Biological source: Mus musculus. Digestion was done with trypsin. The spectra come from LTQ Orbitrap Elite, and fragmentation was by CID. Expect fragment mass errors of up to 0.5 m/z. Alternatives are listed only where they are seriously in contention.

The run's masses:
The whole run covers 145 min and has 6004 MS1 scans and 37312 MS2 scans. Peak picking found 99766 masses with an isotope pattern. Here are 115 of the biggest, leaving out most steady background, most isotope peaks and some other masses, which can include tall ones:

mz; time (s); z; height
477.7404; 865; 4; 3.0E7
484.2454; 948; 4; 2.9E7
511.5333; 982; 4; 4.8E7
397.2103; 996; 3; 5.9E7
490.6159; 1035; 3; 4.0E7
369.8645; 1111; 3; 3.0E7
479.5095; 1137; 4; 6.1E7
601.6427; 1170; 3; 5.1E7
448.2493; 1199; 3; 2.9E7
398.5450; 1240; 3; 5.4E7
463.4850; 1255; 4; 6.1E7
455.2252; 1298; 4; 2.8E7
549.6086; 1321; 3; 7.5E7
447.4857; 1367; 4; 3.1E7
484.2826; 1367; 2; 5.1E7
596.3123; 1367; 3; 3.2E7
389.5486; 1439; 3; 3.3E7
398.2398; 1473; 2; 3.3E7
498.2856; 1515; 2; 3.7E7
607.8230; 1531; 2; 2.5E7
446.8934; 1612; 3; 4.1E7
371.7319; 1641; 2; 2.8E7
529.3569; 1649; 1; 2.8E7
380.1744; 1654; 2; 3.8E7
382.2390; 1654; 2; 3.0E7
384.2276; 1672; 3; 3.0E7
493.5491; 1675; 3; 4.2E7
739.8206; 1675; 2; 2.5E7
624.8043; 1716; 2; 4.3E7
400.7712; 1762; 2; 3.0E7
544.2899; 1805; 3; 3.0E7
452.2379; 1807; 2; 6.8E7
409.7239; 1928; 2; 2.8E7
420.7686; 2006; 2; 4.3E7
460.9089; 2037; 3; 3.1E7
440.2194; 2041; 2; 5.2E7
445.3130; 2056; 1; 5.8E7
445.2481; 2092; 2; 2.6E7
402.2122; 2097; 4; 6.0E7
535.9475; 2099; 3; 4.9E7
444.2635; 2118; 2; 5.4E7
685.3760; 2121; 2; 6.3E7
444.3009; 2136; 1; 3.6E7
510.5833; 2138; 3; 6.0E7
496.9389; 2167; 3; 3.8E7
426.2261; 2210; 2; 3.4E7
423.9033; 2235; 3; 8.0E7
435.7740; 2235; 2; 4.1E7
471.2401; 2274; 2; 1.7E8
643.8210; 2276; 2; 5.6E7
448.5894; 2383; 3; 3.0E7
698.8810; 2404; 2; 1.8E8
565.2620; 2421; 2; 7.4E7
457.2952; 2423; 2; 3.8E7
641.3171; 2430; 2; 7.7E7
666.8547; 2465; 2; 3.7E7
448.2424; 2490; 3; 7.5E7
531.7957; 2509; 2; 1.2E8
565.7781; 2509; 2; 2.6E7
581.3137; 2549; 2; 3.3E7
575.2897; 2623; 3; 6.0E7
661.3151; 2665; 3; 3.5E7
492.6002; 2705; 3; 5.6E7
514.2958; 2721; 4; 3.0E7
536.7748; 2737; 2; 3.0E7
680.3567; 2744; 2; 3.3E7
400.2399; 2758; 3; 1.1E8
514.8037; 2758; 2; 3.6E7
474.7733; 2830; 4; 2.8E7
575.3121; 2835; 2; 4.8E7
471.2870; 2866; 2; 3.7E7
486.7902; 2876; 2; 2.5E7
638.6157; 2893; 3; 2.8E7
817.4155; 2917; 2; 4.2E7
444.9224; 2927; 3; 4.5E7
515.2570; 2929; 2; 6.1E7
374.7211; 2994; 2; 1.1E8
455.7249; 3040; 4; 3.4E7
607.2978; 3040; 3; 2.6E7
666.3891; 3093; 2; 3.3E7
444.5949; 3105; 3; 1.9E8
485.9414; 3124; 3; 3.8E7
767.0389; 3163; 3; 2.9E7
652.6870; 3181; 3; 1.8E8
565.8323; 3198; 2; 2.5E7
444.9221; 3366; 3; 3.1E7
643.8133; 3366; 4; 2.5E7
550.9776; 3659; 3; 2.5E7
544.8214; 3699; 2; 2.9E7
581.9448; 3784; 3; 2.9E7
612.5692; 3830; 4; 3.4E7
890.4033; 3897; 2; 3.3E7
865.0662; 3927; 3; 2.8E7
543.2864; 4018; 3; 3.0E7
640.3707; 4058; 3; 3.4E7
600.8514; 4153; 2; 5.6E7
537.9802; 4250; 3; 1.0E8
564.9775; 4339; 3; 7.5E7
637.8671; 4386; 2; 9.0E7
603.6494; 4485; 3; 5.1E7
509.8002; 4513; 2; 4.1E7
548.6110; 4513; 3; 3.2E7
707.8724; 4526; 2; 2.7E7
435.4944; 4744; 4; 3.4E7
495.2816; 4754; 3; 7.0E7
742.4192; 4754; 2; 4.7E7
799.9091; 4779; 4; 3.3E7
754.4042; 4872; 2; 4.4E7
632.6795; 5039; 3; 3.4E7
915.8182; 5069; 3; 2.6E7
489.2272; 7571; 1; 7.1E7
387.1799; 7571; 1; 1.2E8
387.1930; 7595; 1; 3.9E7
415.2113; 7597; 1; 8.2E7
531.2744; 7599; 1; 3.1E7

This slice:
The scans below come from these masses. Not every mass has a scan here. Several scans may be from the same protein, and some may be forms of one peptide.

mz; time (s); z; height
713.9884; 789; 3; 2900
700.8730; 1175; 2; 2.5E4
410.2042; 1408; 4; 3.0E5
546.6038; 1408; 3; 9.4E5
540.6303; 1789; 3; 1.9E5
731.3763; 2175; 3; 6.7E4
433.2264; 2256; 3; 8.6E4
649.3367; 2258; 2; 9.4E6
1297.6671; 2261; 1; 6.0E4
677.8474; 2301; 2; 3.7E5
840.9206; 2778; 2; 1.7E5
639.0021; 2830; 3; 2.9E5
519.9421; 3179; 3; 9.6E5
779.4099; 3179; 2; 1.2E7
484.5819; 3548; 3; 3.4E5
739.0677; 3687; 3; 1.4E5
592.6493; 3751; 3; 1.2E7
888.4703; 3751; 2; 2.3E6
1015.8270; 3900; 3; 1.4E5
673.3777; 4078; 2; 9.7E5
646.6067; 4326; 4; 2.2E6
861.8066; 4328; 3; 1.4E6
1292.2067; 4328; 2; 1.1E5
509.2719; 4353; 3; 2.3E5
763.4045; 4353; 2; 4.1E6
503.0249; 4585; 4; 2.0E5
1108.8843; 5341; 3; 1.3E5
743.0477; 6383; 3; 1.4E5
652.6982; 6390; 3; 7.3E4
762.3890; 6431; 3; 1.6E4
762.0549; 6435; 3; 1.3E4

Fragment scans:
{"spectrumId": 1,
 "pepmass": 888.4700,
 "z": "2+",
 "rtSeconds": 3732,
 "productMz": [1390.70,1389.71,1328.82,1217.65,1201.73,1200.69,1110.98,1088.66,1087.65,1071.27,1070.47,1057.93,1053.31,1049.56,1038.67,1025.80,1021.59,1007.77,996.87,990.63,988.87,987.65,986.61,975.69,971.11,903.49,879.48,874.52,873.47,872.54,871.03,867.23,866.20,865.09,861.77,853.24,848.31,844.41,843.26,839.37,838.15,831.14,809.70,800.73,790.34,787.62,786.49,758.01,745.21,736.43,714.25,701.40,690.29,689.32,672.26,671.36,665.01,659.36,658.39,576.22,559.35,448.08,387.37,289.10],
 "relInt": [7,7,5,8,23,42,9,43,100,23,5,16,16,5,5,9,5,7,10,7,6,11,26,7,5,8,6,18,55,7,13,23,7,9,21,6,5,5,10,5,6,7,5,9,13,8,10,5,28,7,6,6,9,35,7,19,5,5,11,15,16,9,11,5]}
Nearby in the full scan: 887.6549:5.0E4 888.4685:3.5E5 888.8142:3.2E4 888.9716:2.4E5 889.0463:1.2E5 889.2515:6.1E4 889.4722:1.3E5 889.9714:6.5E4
Call: TGEC(+57.02)KITLSQVGDVLR
Confidence in the match: secure, 99%
Source protein: Myosin light chain 1/3, skeletal muscle isoform (Myl1, P05977)
Marked peaks: y3 = 387.37, b4 = 448.08, y5 = 559.35, b5 = 576.22, y6 = 658.39, y6 iso1 = 659.36, y12 2+ = 665.01, b6-H2O = 671.36, b6 = 689.32, b6 iso1 = 690.29, y13 2+ or b14 2+ = 745.21, y7 = 786.49, b7 = 790.34, y15 2+ = 838.15, y8 = 873.47, y8 iso1 = 874.52, precursor-H2O 2+ = 879.48, b8 = 903.49, y9 = 986.61, y9 iso1 = 987.65, b9 = 990.63, y10 = 1087.65, y10 iso1 = 1088.66, y11 = 1200.69, y11 iso1 = 1201.73, b11 = 1217.65, y12 = 1328.82, b13 = 1389.71, b13 iso1 = 1390.70

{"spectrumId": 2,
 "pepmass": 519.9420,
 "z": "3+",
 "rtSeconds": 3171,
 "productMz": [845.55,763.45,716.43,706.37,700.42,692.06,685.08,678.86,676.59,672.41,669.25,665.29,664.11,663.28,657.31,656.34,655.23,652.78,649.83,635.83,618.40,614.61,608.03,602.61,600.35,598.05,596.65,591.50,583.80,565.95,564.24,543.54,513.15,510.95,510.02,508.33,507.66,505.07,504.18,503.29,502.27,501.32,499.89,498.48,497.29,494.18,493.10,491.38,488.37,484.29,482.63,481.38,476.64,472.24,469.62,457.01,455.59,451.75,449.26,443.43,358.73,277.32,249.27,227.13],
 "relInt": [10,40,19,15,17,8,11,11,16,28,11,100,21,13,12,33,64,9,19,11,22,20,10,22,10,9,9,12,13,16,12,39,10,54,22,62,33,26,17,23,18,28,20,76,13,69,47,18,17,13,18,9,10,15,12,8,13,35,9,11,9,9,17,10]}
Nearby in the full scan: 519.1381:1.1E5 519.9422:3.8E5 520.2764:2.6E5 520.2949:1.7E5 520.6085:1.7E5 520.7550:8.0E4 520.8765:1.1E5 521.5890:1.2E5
Call: ASAELALGENNEVLK
Confidence in the match: secure, 99%
Source protein: Aspartate aminotransferase, mitochondrial (Got2, P05202)
Marked peaks: y8 2+ = 451.75, b5 = 472.24, y4 = 488.37, y9 2+ = 508.33, b6 = 543.54, b12 2+ or y11 2+ = 600.35, y5 = 602.61, b13 2+ = 649.83, y12 2+ = 665.29, y13 2+ = 700.42, y6 = 716.43, y7 = 845.55

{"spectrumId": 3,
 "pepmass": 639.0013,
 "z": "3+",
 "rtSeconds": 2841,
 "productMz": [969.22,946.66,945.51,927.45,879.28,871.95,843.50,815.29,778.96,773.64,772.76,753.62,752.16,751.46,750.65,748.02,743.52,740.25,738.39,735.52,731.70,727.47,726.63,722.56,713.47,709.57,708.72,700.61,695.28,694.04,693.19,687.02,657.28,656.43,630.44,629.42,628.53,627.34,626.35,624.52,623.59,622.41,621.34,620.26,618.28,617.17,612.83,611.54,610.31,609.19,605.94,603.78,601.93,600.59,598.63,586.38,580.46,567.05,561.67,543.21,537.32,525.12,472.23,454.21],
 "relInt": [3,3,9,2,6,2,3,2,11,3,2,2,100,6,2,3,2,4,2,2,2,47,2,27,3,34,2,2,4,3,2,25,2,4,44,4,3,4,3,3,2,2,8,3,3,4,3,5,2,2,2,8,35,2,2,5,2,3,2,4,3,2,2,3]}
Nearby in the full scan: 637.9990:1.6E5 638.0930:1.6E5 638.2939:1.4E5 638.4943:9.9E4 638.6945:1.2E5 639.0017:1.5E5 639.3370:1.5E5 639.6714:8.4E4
Relative to scan 2, the neutral mass is about 357.18 Da heavier. Recurring here: scan 2's b5 and b6. Moved by the same mass, divided by the ion's charge: scan 2's y8 2+ to 630.44 (y11 2+ here), y9 2+ to 687.02 (y12 2+ here).
Call: ASAELALGENNEVLK(+57.02)SGR
Confidence in the match: uncertain, 55%
Could also be: ASAELALGENNE(+57.02)VLKSGR, outside chance, 15%
The fragments leave the site open.
Source protein: Aspartate aminotransferase, mitochondrial (Got2, P05202), if the peptide is right
Marked peaks (best match): b5 = 472.23, b6 = 543.21, y10 2+ = 601.93, y11 2+ = 630.44, b7 = 656.43, y12 2+ = 687.02, y13 2+ = 722.56, y14 2+ = 778.96

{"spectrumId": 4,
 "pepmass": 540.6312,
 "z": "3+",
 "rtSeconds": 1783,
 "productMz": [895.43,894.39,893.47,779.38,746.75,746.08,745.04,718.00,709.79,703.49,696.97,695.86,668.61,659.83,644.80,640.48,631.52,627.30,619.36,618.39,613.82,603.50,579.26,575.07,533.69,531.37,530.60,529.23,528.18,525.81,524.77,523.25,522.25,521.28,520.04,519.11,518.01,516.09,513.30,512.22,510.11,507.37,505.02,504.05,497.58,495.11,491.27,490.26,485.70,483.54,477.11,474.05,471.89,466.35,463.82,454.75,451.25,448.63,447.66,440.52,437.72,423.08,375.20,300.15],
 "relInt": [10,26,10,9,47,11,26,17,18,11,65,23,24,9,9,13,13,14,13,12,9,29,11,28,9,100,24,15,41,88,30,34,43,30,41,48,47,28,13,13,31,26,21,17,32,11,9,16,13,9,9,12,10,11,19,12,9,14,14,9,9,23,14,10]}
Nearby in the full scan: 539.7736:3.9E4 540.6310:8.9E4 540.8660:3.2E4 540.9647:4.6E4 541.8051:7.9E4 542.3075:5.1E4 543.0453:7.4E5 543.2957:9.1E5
Call: no confident match

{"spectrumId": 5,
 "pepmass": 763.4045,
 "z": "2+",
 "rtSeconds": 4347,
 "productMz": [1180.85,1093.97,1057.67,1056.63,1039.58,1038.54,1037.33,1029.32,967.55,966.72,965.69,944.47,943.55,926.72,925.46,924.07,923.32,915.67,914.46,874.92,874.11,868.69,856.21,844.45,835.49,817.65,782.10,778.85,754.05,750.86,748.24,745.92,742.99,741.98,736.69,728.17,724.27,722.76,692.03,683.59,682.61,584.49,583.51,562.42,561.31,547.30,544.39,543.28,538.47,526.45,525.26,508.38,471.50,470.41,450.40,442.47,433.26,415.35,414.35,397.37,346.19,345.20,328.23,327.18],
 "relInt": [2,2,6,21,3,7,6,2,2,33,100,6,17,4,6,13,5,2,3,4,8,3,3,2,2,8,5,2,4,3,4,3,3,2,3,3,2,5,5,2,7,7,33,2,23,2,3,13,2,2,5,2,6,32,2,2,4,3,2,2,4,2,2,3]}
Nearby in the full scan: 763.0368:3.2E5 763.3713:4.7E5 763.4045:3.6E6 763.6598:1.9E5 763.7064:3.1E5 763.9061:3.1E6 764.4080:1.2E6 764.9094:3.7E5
Call: TDESQPWVLPVVR
Confidence in the match: secure, 99%
Source protein: Aspartate aminotransferase, cytoplasmic (Got1, P05201)
Marked peaks: b3 = 346.19, b4-H2O = 415.35, b4 = 433.26, y4 = 470.41, y4 iso1 = 471.50, b5-H2O = 543.28, b5 = 561.31, b5 iso1 = 562.42, y5 = 583.51, y5 iso1 = 584.49, y6 = 682.61, y6 iso1 = 683.59, b7 = 844.45, y7 = 868.69, b8-H2O = 925.46, b8 = 943.55, b8 iso1 = 944.47, y8 = 965.69, y8 iso1 = 966.72, b9-H2O = 1038.54, b9 = 1056.63, b9 iso1 = 1057.67, y10 = 1180.85

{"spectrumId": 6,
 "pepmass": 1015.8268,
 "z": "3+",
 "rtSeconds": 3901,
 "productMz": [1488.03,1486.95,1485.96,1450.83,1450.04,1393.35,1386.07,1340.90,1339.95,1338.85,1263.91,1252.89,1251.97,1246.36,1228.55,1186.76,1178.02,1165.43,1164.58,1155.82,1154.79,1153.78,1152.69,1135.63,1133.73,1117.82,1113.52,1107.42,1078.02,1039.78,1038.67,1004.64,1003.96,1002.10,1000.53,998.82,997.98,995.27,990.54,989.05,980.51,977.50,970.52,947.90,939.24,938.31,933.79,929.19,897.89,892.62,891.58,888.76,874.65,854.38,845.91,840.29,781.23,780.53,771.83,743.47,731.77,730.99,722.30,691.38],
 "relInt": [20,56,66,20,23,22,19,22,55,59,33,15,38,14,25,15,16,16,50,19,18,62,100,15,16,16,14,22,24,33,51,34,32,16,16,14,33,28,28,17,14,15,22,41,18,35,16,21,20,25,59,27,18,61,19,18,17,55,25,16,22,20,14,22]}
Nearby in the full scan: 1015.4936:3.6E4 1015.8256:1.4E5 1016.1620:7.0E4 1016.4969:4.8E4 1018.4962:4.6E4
Call: FLEEAKN(+0.98)HYQAEVFSVNFAESEEAKK
Confidence in the match: uncertain, 50%
Could also be: FLEEAKNHYQ(+0.98)AEVFSVNFAESEEAKK, outside chance, 30%
The fragments leave the site open.
Source protein: Alpha-1-antitrypsin 1-1 (Serpina1a, P07758) (or a close relative), if the peptide is right
Marked peaks (best match): y6 = 691.38, b12 2+ = 731.77, y13 2+ = 743.47, b13 2+ = 781.23, b14 2+ = 854.38, y8 = 891.58, y8 iso1 = 892.62, b16 2+ = 947.90, b8 = 970.52, b17 2+ = 1004.64, y9 = 1038.67, y9 iso1 = 1039.78, y19 2+ = 1107.42, b9 = 1133.73, y10-NH3 = 1135.63, y10 = 1152.69, y10 iso1 = 1153.78, y20 2+ = 1164.58, y11 = 1251.97, y11 iso1 = 1252.89, y12 = 1338.85, y12 iso1 = 1339.95, y24 2+ = 1393.35, y25 2+ = 1450.04, y13 = 1485.96, y13 iso1 = 1486.95

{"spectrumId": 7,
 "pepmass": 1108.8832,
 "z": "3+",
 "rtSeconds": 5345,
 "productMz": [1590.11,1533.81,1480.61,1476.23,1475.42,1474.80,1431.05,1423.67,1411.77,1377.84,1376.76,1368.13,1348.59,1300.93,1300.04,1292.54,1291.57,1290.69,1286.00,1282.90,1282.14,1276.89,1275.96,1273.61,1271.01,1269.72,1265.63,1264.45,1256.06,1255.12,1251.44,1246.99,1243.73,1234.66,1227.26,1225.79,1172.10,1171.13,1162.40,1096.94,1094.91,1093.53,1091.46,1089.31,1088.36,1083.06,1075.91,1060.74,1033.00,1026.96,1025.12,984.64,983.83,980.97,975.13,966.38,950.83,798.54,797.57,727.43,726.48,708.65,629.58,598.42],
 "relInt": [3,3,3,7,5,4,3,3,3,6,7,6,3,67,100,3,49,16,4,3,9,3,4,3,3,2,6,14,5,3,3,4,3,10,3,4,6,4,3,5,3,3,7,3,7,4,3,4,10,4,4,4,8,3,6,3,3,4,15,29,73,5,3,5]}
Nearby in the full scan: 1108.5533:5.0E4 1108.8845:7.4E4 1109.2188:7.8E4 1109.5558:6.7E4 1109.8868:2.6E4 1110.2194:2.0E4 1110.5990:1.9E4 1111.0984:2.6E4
Call: MIMTNPIATGKDPTFDTITYEWAPPGVTQK as its M+1 isotope
Confidence in the match: uncertain, 60%
Source protein: LIM and cysteine-rich domains protein 1 (Lmcd1, Q8VEE1), if the peptide is right
Marked peaks: y6 = 629.58, y7 = 726.48, y7 iso1 = 727.43, y8 = 797.57, y8 iso1 = 798.54, y27 3+ or y9 = 983.83, b19 2+ = 1025.12, b21 2+ = 1171.13, b22 2+ = 1264.45, b12 = 1273.61, b23-H2O 2+ = 1290.69, b23 2+ = 1300.04, y12 = 1376.76, y12 iso1 = 1377.84

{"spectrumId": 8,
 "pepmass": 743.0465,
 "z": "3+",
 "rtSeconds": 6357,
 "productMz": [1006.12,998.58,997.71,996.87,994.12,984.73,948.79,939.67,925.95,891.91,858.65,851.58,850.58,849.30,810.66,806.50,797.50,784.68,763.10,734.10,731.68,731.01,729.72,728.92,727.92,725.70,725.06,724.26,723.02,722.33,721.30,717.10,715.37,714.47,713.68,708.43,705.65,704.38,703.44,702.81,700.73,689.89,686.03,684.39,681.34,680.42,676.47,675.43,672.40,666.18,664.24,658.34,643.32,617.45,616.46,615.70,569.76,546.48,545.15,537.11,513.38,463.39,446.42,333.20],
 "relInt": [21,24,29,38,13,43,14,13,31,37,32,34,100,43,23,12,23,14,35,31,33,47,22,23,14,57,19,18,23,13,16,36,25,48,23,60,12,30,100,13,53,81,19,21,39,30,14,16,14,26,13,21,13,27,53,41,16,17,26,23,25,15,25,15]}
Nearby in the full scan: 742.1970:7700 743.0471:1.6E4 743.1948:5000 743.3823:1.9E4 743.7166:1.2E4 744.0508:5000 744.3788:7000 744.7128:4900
Call: IKVGDPAEDFGTFFSAVIDAK
Confidence in the match: secure, 99%
Source protein: Delta-1-pyrroline-5-carboxylate dehydrogenase, mitochondrial (Aldh4a1, Q8CHT0)
Marked peaks: y3 = 333.20, y4 = 446.42, b9 2+ = 463.39, b5 = 513.38, b10 2+ = 537.11, b12 2+ = 615.70, y6 = 616.46, y6 iso1 = 617.45, b7 = 681.34, y7 = 703.44, y7 iso1 = 704.38, y20 3+ = 705.65, b14 2+ = 763.10, b15 2+ = 806.50, b8 = 810.66, y8 = 850.58, y8 iso1 = 851.58, b17 2+ = 891.91

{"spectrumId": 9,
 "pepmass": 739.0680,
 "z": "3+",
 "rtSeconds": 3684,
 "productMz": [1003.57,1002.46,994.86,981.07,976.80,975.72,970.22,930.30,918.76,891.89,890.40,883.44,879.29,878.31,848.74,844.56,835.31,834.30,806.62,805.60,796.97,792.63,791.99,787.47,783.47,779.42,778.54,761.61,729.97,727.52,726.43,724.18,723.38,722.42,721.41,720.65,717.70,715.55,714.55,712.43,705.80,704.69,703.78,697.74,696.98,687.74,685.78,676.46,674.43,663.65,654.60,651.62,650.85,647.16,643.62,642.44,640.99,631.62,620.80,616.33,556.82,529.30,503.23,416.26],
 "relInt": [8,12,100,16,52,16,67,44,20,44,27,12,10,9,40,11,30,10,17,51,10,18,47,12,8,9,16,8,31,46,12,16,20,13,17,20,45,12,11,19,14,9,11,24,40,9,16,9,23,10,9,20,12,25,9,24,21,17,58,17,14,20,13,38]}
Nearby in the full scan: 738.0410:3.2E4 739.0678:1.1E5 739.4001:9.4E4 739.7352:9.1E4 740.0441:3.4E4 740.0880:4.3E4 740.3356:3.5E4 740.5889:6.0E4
Call: QVEYLVNEKH(+57.02)IYLLPSGR
Confidence in the match: favoured, 65%
Could also be: QVEYLVNEK(+57.02)HIYLLPSGR, outside chance, 10%
The fragments leave the site open.
Source protein: Aspartate aminotransferase, cytoplasmic (Got1, P05201), if the peptide is right
Marked peaks (best match): y4 = 416.26, b4-NH3 = 503.23, y5 = 529.30, y9 2+ = 556.82, b5-NH3 = 616.33, y10 2+ or y15 3+ = 620.80, y6 = 642.44, y6 iso1 = 643.62, b12 2+ or y7-H2O = 787.47, y13 2+ = 791.99, y7 = 805.60, y7 iso1 = 806.62, y14 2+ = 848.74, y15 2+ = 930.30, y16 2+ = 994.86

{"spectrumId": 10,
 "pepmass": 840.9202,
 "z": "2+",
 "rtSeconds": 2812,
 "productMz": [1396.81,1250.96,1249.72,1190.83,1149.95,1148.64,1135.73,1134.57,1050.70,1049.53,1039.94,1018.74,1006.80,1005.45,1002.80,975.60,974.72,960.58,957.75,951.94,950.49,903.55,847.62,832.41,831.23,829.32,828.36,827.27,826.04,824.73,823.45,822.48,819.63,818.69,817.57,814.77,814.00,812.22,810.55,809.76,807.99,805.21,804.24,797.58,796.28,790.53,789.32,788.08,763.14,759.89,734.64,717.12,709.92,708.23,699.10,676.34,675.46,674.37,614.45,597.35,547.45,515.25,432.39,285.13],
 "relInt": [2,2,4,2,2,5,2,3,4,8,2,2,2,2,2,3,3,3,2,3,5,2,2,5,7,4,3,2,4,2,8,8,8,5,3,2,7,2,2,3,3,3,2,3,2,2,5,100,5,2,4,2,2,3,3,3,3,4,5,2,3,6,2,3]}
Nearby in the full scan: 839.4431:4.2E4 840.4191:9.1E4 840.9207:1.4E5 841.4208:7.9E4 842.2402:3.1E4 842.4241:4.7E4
Call: (+57.02)-VGAFTVVC(+57.02)KDAEEAK
Confidence in the match: probable, 85%
Source protein: Aspartate aminotransferase, mitochondrial (Got2, P05202)
Marked peaks: b3 = 285.13, b4 = 432.39, b5-H2O = 515.25, y5 = 547.45, b6-H2O = 614.45, y12 2+ = 699.10, y13 2+ = 734.64, y14 2+ = 763.14, y8 = 950.49, y9 = 1049.53, y9 iso1 = 1050.70, b10 = 1134.57, b10 iso1 = 1135.73, y10 = 1148.64, y11 = 1249.72, y12 = 1396.81

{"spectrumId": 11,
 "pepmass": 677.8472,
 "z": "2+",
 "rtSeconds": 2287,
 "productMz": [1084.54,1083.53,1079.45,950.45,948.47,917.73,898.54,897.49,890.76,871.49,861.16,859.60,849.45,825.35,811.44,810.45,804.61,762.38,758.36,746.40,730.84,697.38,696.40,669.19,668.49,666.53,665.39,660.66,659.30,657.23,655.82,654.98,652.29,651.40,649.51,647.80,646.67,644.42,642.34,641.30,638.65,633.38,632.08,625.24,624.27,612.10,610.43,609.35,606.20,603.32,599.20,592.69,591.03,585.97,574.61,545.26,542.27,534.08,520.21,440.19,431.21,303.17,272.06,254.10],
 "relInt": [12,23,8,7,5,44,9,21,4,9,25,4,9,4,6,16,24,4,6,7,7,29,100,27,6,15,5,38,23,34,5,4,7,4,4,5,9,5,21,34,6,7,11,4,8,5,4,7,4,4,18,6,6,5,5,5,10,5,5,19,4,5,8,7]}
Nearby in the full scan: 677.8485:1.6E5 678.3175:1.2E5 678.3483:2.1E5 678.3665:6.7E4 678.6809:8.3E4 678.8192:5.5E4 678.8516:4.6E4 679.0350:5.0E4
Call: (+57.02)-ITWSNPPAQGAR
Confidence in the match: favoured, 80%
Source protein: Aspartate aminotransferase, cytoplasmic (Got1, P05201), if the peptide is right
Marked peaks: b2-H2O = 254.10, b2 = 272.06, y3 = 303.17, y4 = 431.21, b3-H2O = 440.19, y10 2+ = 542.27, b4 = 545.26, y6 = 599.20, b5-H2O = 641.30, b5 = 659.30, precursor-H2O 2+ = 669.19, y7 = 696.40, y7 iso1 = 697.38, y8 = 810.45, y8 iso1 = 811.44, y9 = 897.49, y9 iso1 = 898.54, y10 = 1083.53, y10 iso1 = 1084.54

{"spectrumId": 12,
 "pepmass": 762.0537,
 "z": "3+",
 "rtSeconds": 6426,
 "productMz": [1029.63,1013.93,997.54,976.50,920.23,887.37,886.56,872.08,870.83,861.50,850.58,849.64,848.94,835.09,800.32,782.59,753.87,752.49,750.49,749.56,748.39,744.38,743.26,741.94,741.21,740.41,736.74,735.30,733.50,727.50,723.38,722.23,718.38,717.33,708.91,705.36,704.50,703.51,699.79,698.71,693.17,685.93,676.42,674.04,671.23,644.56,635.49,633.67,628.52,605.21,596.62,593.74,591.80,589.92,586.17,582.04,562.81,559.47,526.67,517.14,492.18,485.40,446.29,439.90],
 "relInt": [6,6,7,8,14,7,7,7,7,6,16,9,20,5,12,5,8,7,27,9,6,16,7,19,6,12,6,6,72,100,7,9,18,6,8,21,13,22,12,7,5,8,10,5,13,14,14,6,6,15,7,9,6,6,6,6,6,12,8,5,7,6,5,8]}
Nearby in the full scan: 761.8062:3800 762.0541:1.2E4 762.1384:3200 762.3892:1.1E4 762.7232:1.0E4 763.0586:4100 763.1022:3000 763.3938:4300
Call: (+57.02)-IKVGDPAEDFGTFFSAVIDAK
Confidence in the match: outside chance, 30%
Could also be: IKVGDPAE(+57.02)DFGTFFSAVIDAK, outside chance, 15%; IK(+57.02)VGDPAEDFGTFFSAVIDAK, outside chance, 10%; IKVGDPAED(+57.02)FGTFFSAVIDAK, outside chance, 10%
The fragments leave the site open.
Source protein: Delta-1-pyrroline-5-carboxylate dehydrogenase, mitochondrial (Aldh4a1, Q8CHT0), if the peptide is right
Marked peaks (best match): y4 = 446.29, b11 2+ = 593.74, b12-H2O 2+ = 635.49, b12 2+ = 644.56, y7 = 703.51, y7 iso1 = 704.50, b15 2+ = 835.09, y8 = 850.58, b17 2+ = 920.23, b18 2+ = 976.50, y9 = 997.54

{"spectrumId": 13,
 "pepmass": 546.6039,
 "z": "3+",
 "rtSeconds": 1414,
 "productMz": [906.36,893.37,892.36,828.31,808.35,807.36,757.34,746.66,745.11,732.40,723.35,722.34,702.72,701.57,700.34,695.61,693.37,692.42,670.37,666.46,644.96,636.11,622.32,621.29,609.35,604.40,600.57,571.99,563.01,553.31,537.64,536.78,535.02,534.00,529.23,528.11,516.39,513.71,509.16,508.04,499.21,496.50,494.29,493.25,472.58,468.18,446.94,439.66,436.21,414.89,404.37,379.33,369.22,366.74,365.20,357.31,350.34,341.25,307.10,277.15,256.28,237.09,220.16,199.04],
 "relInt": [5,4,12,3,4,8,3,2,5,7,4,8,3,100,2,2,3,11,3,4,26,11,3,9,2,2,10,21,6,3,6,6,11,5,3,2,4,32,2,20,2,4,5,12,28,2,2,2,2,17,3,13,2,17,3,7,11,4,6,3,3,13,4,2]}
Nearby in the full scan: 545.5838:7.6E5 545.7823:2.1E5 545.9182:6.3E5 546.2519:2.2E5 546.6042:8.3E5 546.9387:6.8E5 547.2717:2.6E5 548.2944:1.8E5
Call: VHLAEPSGDPAKEC(+57.02)K
Confidence in the match: secure, 99%
Source protein: 14 kDa phosphohistidine phosphatase (Phpt1, Q9DAK9)
Marked peaks: b2 = 237.09, y2 = 307.10, b3 = 350.34, y6 2+ = 366.74, y3 = 436.21, b10-H2O 2+ = 493.25, y14 3+ = 513.71, y11-H2O 2+ = 600.57, y11 2+ = 609.35, y12 2+ = 644.96, b13 2+ = 666.46, y13-H2O 2+ = 692.42, y13 2+ = 701.57, y6 = 732.40, b9 = 906.36

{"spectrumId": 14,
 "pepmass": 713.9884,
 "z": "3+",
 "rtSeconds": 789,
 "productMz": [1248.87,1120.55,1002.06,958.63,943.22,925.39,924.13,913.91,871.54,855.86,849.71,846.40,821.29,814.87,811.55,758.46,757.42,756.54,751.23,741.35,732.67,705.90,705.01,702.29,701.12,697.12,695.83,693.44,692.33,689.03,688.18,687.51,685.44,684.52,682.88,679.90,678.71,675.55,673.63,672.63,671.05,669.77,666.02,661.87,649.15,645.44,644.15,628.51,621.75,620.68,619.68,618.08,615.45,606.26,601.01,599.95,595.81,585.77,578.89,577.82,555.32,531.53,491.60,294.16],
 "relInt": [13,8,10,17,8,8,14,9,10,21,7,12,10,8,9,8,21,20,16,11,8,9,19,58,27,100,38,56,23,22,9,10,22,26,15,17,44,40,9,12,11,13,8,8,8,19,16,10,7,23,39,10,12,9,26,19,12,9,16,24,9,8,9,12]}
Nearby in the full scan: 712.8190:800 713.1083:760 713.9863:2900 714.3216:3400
Call: HRHPLDHEC(+57.02)SGEGHQTSR
Confidence in the match: secure, 99%
Source protein: AN1-type zinc finger protein 2B (Zfand2b, Q91X58)
Marked peaks: b2 = 294.16, y4 = 491.60, y5 = 628.51, b6 = 756.54, y15 2+ = 855.86, y8 = 871.54, y16 2+ = 924.13, y9 = 958.63, y17 2+ = 1002.06

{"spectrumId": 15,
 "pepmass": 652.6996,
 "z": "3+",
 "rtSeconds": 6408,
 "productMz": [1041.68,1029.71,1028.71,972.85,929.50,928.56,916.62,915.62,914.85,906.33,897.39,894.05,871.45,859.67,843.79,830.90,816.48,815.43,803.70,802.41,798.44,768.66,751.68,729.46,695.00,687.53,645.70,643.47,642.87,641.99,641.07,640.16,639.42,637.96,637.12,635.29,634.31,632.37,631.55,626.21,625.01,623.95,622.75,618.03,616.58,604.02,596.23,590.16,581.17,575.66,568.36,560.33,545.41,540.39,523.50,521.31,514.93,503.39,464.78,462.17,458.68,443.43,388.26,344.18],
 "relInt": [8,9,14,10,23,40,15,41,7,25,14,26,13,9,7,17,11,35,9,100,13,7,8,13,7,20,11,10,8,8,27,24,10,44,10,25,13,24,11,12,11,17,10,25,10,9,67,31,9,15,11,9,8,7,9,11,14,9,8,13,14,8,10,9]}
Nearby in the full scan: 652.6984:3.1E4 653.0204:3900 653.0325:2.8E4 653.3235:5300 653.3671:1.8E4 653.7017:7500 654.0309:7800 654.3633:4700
Call: HGMFVKDLILLVNDTAAV
Confidence in the match: outside chance, 25%
Source protein: Kelch-like protein 41 (Klhl41, A2AUC9), if the peptide is right
Marked peaks: b8 2+ = 464.78, b9 2+ = 521.31, b16 3+ or y6 = 590.16, b14 2+ or b7-NH3 = 798.44, y8 = 802.41, b7 = 815.43, b7 iso1 = 816.48, y9 = 915.62, y9 iso1 = 916.62, b8 = 928.56, b8 iso1 = 929.50, y10 = 1028.71, y10 iso1 = 1029.71, b9 = 1041.68

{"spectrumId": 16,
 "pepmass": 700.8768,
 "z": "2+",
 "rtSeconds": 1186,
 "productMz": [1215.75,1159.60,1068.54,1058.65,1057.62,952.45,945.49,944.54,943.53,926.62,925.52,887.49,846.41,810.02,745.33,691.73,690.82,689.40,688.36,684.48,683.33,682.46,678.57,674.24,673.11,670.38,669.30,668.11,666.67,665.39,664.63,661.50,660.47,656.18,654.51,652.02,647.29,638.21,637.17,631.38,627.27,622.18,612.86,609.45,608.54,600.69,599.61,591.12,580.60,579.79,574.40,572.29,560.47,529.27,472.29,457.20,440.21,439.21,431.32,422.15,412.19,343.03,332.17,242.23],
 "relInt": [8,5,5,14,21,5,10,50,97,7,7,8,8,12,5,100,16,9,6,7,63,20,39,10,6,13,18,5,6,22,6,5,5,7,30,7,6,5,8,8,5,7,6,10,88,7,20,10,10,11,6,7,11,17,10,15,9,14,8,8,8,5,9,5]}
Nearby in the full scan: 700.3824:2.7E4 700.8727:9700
Call: ALGTNPTNAEVK(+58.01)K
Confidence in the match: outside chance, 30%
Source protein: Myosin light chain 1/3, skeletal muscle isoform (Myl1, P05977), if the peptide is right
Marked peaks: b3 = 242.23, b4 = 343.03, b5-H2O = 439.21, b5 = 457.20, y11 2+ = 608.54, a7 = 627.27, y12 2+ = 665.39, precursor-H2O 2+ = 691.73, y8 = 944.54, y8 iso1 = 945.49, b10-NH3 = 952.45, b11 = 1068.54, y10 = 1159.60

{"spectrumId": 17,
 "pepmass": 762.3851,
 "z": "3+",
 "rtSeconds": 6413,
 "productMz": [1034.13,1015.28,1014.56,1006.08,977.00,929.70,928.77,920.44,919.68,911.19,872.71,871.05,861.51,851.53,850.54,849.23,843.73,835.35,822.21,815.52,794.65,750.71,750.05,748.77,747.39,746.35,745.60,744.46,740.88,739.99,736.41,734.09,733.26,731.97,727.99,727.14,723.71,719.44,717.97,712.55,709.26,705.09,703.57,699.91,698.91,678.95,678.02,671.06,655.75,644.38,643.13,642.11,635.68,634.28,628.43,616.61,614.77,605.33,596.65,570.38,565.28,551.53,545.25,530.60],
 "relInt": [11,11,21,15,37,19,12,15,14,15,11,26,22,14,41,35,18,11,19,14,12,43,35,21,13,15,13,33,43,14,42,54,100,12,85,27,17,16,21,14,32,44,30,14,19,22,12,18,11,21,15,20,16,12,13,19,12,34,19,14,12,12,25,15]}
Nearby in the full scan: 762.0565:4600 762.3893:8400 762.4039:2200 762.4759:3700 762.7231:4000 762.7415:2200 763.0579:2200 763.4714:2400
Compared with scan 8, the neutral mass is about 58.02 Da heavier. Shared peaks include scan 8's y6, y7 and y8.
Call: IK(+58.01)VGDPAEDFGTFFSAVIDAK
Confidence in the match: uncertain, 60%
Source protein: Delta-1-pyrroline-5-carboxylate dehydrogenase, mitochondrial (Aldh4a1, Q8CHT0), if the peptide is right
Marked peaks: y5 = 545.25, y6 = 616.61, y7 = 703.57, y13 2+ = 709.26, y8 = 850.54, y8 iso1 = 851.53, b16 2+ = 871.05, b18 2+ = 977.00

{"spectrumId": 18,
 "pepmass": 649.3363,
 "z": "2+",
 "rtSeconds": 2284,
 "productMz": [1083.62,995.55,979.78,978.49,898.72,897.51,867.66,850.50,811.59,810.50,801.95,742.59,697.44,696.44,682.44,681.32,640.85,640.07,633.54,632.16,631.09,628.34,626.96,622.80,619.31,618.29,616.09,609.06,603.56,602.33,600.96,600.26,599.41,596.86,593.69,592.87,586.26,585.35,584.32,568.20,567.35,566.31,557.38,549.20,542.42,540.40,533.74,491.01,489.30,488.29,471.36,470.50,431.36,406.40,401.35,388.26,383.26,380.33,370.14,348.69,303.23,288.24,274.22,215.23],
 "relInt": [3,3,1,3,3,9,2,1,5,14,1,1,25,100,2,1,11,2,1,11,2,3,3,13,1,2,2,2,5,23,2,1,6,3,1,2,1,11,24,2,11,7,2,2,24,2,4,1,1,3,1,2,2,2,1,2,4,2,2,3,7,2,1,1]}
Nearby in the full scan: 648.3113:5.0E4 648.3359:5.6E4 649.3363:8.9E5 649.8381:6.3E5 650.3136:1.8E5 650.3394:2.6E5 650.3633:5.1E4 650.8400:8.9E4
Call: ITWSNPPAQGAR
Confidence in the match: secure, 99%
Source protein: Aspartate aminotransferase, cytoplasmic (Got1, P05201)
Marked peaks: y3 = 303.23, y7 2+ = 348.69, b3-H2O = 383.26, y4 = 431.36, b4 = 488.29, b4 iso1 = 489.30, y10 2+ = 542.42, b5-H2O = 584.32, y11 2+ = 592.87, y6 = 599.41, y6 iso1 = 600.26, b5 = 602.33, y7 = 696.44, y7 iso1 = 697.44, y8 = 810.50, y8 iso1 = 811.59, y9 = 897.51, b9-NH3 = 978.49, b9 = 995.55, y10 = 1083.62

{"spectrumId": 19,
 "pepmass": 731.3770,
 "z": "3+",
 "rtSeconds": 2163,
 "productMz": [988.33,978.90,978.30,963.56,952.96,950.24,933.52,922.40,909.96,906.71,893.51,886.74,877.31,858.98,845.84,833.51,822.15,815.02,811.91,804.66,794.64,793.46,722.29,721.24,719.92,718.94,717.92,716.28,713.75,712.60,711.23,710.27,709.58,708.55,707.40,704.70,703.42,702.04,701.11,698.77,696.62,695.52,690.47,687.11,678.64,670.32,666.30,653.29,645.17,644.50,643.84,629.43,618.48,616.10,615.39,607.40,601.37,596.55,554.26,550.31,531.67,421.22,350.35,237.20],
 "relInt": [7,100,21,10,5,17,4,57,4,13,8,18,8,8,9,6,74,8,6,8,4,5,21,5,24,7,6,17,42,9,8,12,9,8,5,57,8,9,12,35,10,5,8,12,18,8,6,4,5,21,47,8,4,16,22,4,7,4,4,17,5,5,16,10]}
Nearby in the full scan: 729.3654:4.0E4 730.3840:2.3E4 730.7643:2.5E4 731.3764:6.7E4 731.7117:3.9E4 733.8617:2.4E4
Call: no confident match

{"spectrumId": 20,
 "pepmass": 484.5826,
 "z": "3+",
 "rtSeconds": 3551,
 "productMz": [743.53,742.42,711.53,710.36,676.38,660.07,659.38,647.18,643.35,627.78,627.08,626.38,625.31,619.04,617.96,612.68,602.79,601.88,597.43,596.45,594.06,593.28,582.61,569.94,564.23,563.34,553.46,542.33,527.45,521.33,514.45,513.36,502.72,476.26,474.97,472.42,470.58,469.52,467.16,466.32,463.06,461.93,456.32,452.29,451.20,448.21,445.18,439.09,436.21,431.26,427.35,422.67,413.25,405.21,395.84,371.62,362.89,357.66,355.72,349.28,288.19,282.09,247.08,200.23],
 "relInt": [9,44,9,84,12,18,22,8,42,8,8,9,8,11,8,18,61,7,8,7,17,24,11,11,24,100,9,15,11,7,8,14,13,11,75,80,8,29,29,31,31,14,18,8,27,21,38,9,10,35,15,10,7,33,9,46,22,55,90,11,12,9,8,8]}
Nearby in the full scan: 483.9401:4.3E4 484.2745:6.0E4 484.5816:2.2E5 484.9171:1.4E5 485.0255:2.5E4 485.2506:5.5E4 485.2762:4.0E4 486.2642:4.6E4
Call: AKNLSEVFDC(+57.02)IR
Confidence in the match: secure, 99%
Source protein: Kelch-like protein 41 (Klhl41, A2AUC9)
Marked peaks: b2 = 200.23, y2 = 288.19, y5 2+ = 355.72, b7-H2O 2+ = 362.89, b7 2+ = 371.62, y6 2+ = 405.21, b4 = 427.35, b8 2+ = 445.18, y3 = 448.21, b9 2+ = 502.72, y8 2+ = 513.36, y4 = 563.34, y4 iso1 = 564.23, y9 2+ = 569.94, b6-H2O = 625.31, y10 2+ = 627.08, b6 = 643.35, y5 = 710.36, y5 iso1 = 711.53, b7 = 742.42, b7 iso1 = 743.53

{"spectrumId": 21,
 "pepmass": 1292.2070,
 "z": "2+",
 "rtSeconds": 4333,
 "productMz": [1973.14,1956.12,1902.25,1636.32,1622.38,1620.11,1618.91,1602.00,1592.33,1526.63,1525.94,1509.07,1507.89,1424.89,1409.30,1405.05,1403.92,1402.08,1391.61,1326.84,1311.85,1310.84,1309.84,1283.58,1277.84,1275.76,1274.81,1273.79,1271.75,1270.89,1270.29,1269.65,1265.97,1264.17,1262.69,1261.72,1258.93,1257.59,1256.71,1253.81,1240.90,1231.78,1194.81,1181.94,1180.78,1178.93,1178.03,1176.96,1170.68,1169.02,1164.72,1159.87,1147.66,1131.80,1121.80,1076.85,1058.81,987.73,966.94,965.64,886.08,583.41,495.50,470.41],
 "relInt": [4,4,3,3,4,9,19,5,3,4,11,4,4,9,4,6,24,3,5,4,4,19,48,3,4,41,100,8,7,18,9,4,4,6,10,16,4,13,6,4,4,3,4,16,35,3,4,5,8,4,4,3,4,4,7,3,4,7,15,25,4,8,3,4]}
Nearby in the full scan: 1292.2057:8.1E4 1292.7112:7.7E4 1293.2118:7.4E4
Compared with scan 5, the neutral mass is about 1057.61 Da heavier. Recurring here: scan 5's y4, y8 and y10. Moved by the same mass: scan 5's b3 to 1403.92 (b13 here), b5 to 1618.91 (b15 here).
Call: KVNLGVGAYRTDESQPWVLPVVR
Confidence in the match: secure, 99%
Source protein: Aspartate aminotransferase, cytoplasmic (Got1, P05201)
Marked peaks: y4 = 470.41, b5-NH3 = 495.50, y8 = 965.64, b10 = 1058.81, y20 2+ = 1121.80, a11 = 1131.80, b11 = 1159.87, y10 = 1180.78, y10 iso1 = 1181.94, b12-H2O = 1256.71, b12 = 1274.81, b12 iso1 = 1275.76, y11 = 1309.84, y11 iso1 = 1310.84, b13 = 1403.92, b13 iso1 = 1405.05, y12 = 1424.89, y13-H2O = 1507.89, y13 = 1525.94, b15-NH3 = 1602.00, b15 = 1618.91, y17-NH3 = 1956.12

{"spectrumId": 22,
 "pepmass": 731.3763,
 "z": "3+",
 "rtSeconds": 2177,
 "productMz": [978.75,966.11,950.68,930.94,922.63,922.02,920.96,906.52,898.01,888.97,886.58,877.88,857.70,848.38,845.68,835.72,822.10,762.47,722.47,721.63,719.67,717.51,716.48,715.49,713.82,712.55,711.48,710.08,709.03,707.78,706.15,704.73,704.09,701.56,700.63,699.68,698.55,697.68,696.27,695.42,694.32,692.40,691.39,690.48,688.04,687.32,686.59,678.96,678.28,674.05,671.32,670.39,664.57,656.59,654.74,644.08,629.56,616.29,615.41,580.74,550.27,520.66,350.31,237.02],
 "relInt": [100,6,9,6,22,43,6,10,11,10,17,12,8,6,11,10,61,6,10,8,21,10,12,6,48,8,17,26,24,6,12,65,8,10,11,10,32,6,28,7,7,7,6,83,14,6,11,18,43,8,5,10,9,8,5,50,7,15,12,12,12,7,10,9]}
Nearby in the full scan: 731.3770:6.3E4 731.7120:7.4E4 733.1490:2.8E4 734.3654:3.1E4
Call: no confident match

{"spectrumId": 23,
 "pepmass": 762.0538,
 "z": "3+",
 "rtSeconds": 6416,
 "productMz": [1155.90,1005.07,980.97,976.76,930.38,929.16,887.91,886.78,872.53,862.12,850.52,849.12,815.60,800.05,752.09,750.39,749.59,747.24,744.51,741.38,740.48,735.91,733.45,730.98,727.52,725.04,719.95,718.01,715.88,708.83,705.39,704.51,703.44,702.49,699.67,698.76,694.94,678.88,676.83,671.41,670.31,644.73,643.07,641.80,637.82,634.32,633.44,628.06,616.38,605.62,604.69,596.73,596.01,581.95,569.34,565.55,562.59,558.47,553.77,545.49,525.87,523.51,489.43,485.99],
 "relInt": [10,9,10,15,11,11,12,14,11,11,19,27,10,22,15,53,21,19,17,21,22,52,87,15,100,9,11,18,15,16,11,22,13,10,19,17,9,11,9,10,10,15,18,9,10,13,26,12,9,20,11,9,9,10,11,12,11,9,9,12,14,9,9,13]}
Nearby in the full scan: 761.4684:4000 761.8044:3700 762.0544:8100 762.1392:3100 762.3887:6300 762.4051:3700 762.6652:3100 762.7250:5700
Call: (+57.02)-IKVGDPAEDFGTFFSAVIDAK
Confidence in the match: outside chance, 20%
Could also be: IK(+57.02)VGDPAEDFGTFFSAVIDAK, outside chance, 5%; IKVGDPAE(+57.02)DFGTFFSAVIDAK, outside chance, 5%
The fragments leave the site open.
Source protein: Delta-1-pyrroline-5-carboxylate dehydrogenase, mitochondrial (Aldh4a1, Q8CHT0), if the peptide is right
Marked peaks (best match): y5 = 545.49, b10 2+ = 565.55, y6 = 616.38, y7 = 703.44, b13 2+ = 718.01, y8 = 850.52, b18 2+ = 976.76

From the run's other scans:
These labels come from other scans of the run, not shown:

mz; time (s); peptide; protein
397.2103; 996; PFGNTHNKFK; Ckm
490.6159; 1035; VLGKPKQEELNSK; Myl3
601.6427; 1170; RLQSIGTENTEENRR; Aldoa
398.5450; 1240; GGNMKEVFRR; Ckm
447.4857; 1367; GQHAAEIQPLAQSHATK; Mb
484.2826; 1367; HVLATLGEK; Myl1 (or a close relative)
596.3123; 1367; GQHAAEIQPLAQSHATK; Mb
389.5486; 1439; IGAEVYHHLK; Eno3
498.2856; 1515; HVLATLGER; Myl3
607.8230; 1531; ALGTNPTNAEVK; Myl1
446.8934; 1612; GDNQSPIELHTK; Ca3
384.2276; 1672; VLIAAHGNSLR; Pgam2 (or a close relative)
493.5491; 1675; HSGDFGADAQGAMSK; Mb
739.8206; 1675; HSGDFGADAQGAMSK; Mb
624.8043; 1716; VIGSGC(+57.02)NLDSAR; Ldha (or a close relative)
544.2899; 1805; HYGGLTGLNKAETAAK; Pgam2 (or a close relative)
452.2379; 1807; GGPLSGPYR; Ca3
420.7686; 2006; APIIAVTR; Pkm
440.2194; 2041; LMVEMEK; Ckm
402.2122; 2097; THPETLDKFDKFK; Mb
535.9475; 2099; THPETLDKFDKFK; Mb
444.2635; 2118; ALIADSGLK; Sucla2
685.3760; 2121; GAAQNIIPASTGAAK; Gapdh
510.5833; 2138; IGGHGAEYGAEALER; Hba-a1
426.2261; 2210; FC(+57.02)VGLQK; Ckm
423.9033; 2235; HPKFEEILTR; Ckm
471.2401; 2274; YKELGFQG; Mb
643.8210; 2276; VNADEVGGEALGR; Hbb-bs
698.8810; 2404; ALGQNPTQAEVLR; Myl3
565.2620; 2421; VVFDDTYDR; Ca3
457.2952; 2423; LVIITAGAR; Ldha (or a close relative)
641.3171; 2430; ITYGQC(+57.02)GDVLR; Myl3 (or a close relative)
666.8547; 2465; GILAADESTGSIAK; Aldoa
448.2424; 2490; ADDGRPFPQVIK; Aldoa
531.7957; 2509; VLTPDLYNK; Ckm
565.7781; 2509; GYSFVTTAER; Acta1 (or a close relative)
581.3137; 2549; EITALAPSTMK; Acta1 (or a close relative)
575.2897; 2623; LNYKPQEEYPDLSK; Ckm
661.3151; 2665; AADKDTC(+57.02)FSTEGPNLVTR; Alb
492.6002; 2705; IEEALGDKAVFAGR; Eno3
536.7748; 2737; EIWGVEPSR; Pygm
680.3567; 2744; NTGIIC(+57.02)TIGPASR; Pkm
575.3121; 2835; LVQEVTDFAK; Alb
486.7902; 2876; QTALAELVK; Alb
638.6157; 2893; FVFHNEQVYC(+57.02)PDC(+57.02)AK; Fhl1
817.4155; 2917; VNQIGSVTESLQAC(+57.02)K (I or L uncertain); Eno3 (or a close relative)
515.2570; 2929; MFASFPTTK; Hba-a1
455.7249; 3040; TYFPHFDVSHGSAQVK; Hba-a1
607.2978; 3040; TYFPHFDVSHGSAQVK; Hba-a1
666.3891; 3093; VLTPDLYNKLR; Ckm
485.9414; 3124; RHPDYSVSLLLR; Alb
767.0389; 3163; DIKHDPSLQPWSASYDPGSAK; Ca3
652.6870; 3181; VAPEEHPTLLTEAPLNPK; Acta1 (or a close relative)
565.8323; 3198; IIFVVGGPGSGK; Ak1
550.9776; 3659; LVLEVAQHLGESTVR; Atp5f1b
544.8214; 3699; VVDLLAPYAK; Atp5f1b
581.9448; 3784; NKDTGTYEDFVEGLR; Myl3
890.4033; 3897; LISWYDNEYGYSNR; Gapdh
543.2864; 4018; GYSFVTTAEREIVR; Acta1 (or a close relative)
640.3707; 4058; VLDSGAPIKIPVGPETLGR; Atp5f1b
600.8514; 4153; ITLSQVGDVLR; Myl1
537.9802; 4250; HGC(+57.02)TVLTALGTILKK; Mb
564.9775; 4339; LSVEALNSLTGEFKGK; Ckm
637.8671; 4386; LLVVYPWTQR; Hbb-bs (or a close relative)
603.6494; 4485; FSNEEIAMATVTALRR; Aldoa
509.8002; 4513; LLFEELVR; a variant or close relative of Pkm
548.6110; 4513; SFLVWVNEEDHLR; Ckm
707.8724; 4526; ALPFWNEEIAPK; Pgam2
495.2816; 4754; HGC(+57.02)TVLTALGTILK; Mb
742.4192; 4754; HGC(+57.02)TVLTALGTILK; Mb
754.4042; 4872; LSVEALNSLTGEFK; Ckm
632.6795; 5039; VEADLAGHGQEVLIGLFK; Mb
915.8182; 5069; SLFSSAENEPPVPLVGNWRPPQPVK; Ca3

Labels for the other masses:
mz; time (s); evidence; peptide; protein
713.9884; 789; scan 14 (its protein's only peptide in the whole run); HRHPLDHEC(+57.02)SGEGHQTSR; Zfand2b (rests on one peptide)
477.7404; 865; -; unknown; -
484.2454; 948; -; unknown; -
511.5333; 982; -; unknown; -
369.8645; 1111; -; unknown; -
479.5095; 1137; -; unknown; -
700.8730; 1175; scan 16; ALGTNPTNAEVK(+58.01)K (only a guess); Myl1, if the peptide is right
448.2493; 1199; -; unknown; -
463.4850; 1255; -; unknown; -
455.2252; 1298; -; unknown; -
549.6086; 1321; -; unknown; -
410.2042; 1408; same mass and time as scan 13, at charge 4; VHLAEPSGDPAKEC(+57.02)K; Phpt1
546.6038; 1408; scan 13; VHLAEPSGDPAKEC(+57.02)K; Phpt1
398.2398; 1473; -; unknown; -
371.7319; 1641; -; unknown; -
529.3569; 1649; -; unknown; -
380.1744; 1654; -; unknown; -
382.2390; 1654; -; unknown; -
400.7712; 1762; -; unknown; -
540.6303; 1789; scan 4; unknown; -
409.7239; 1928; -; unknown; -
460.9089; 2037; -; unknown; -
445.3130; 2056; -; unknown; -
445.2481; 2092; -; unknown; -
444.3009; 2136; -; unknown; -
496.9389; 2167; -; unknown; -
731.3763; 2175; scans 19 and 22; unknown; -
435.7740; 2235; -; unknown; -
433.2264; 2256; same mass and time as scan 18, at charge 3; ITWSNPPAQGAR; Got1
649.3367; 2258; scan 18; ITWSNPPAQGAR; Got1
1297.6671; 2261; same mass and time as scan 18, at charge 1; ITWSNPPAQGAR; Got1
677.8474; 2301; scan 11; (+57.02)-ITWSNPPAQGAR (uncertain); Got1, if the peptide is right
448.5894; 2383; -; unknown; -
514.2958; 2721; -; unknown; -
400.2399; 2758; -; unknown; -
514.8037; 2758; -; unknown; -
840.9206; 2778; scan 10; (+57.02)-VGAFTVVC(+57.02)KDAEEAK; Got2
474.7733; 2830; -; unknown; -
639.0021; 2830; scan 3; ASAELALGENNEVLK(+57.02)SGR (uncertain); Got2, if the peptide is right
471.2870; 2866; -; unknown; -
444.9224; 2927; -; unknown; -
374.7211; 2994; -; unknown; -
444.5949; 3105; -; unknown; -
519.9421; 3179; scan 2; ASAELALGENNEVLK; Got2
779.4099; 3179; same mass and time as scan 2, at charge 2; ASAELALGENNEVLK; Got2
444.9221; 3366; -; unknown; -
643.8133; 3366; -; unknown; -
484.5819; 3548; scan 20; AKNLSEVFDC(+57.02)IR; Klhl41
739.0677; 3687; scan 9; QVEYLVNEKH(+57.02)IYLLPSGR (uncertain); Got1, if the peptide is right
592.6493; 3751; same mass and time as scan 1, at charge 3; TGEC(+57.02)KITLSQVGDVLR; Myl1
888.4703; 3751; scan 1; TGEC(+57.02)KITLSQVGDVLR; Myl1
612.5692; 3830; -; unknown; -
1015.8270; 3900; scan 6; FLEEAKN(+0.98)HYQAEVFSVNFAESEEAKK (uncertain); Serpina1a (or a close relative), if the peptide is right
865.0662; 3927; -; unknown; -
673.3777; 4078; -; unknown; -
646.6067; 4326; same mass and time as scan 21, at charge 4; KVNLGVGAYRTDESQPWVLPVVR; Got1
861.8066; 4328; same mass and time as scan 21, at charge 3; KVNLGVGAYRTDESQPWVLPVVR; Got1
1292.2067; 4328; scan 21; KVNLGVGAYRTDESQPWVLPVVR; Got1
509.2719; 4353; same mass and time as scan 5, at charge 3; TDESQPWVLPVVR; Got1
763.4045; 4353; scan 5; TDESQPWVLPVVR; Got1
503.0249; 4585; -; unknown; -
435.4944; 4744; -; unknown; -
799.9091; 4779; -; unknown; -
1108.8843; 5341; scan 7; MIMTNPIATGKDPTFDTITYEWAPPGVTQK as its M+1 isotope (uncertain); Lmcd1, if the peptide is right
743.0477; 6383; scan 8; IKVGDPAEDFGTFFSAVIDAK; Aldh4a1
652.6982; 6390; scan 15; HGMFVKDLILLVNDTAAV (only a guess); Klhl41, if the peptide is right
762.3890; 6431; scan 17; IK(+58.01)VGDPAEDFGTFFSAVIDAK (uncertain); Aldh4a1, if the peptide is right
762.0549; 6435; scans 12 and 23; (+57.02)-IKVGDPAEDFGTFFSAVIDAK (only a guess); Aldh4a1, if the peptide is right
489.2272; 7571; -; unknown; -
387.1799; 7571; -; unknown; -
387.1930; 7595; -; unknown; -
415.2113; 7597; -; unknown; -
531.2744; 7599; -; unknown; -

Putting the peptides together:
- Scans 2 and 10: 2 peptides of Aspartate aminotransferase, mitochondrial (Got2, P05202). These scans cover residues 108-122 and 288-302 of its 430 residues. Scan 3 may belong here too.
- Scans 5, 18 and 21: 3 peptides of Aspartate aminotransferase, cytoplasmic (Got1, P05201). These scans cover residues 33-55 and 294-305 of its 413 residues. Scans 9 and 11 may belong here too.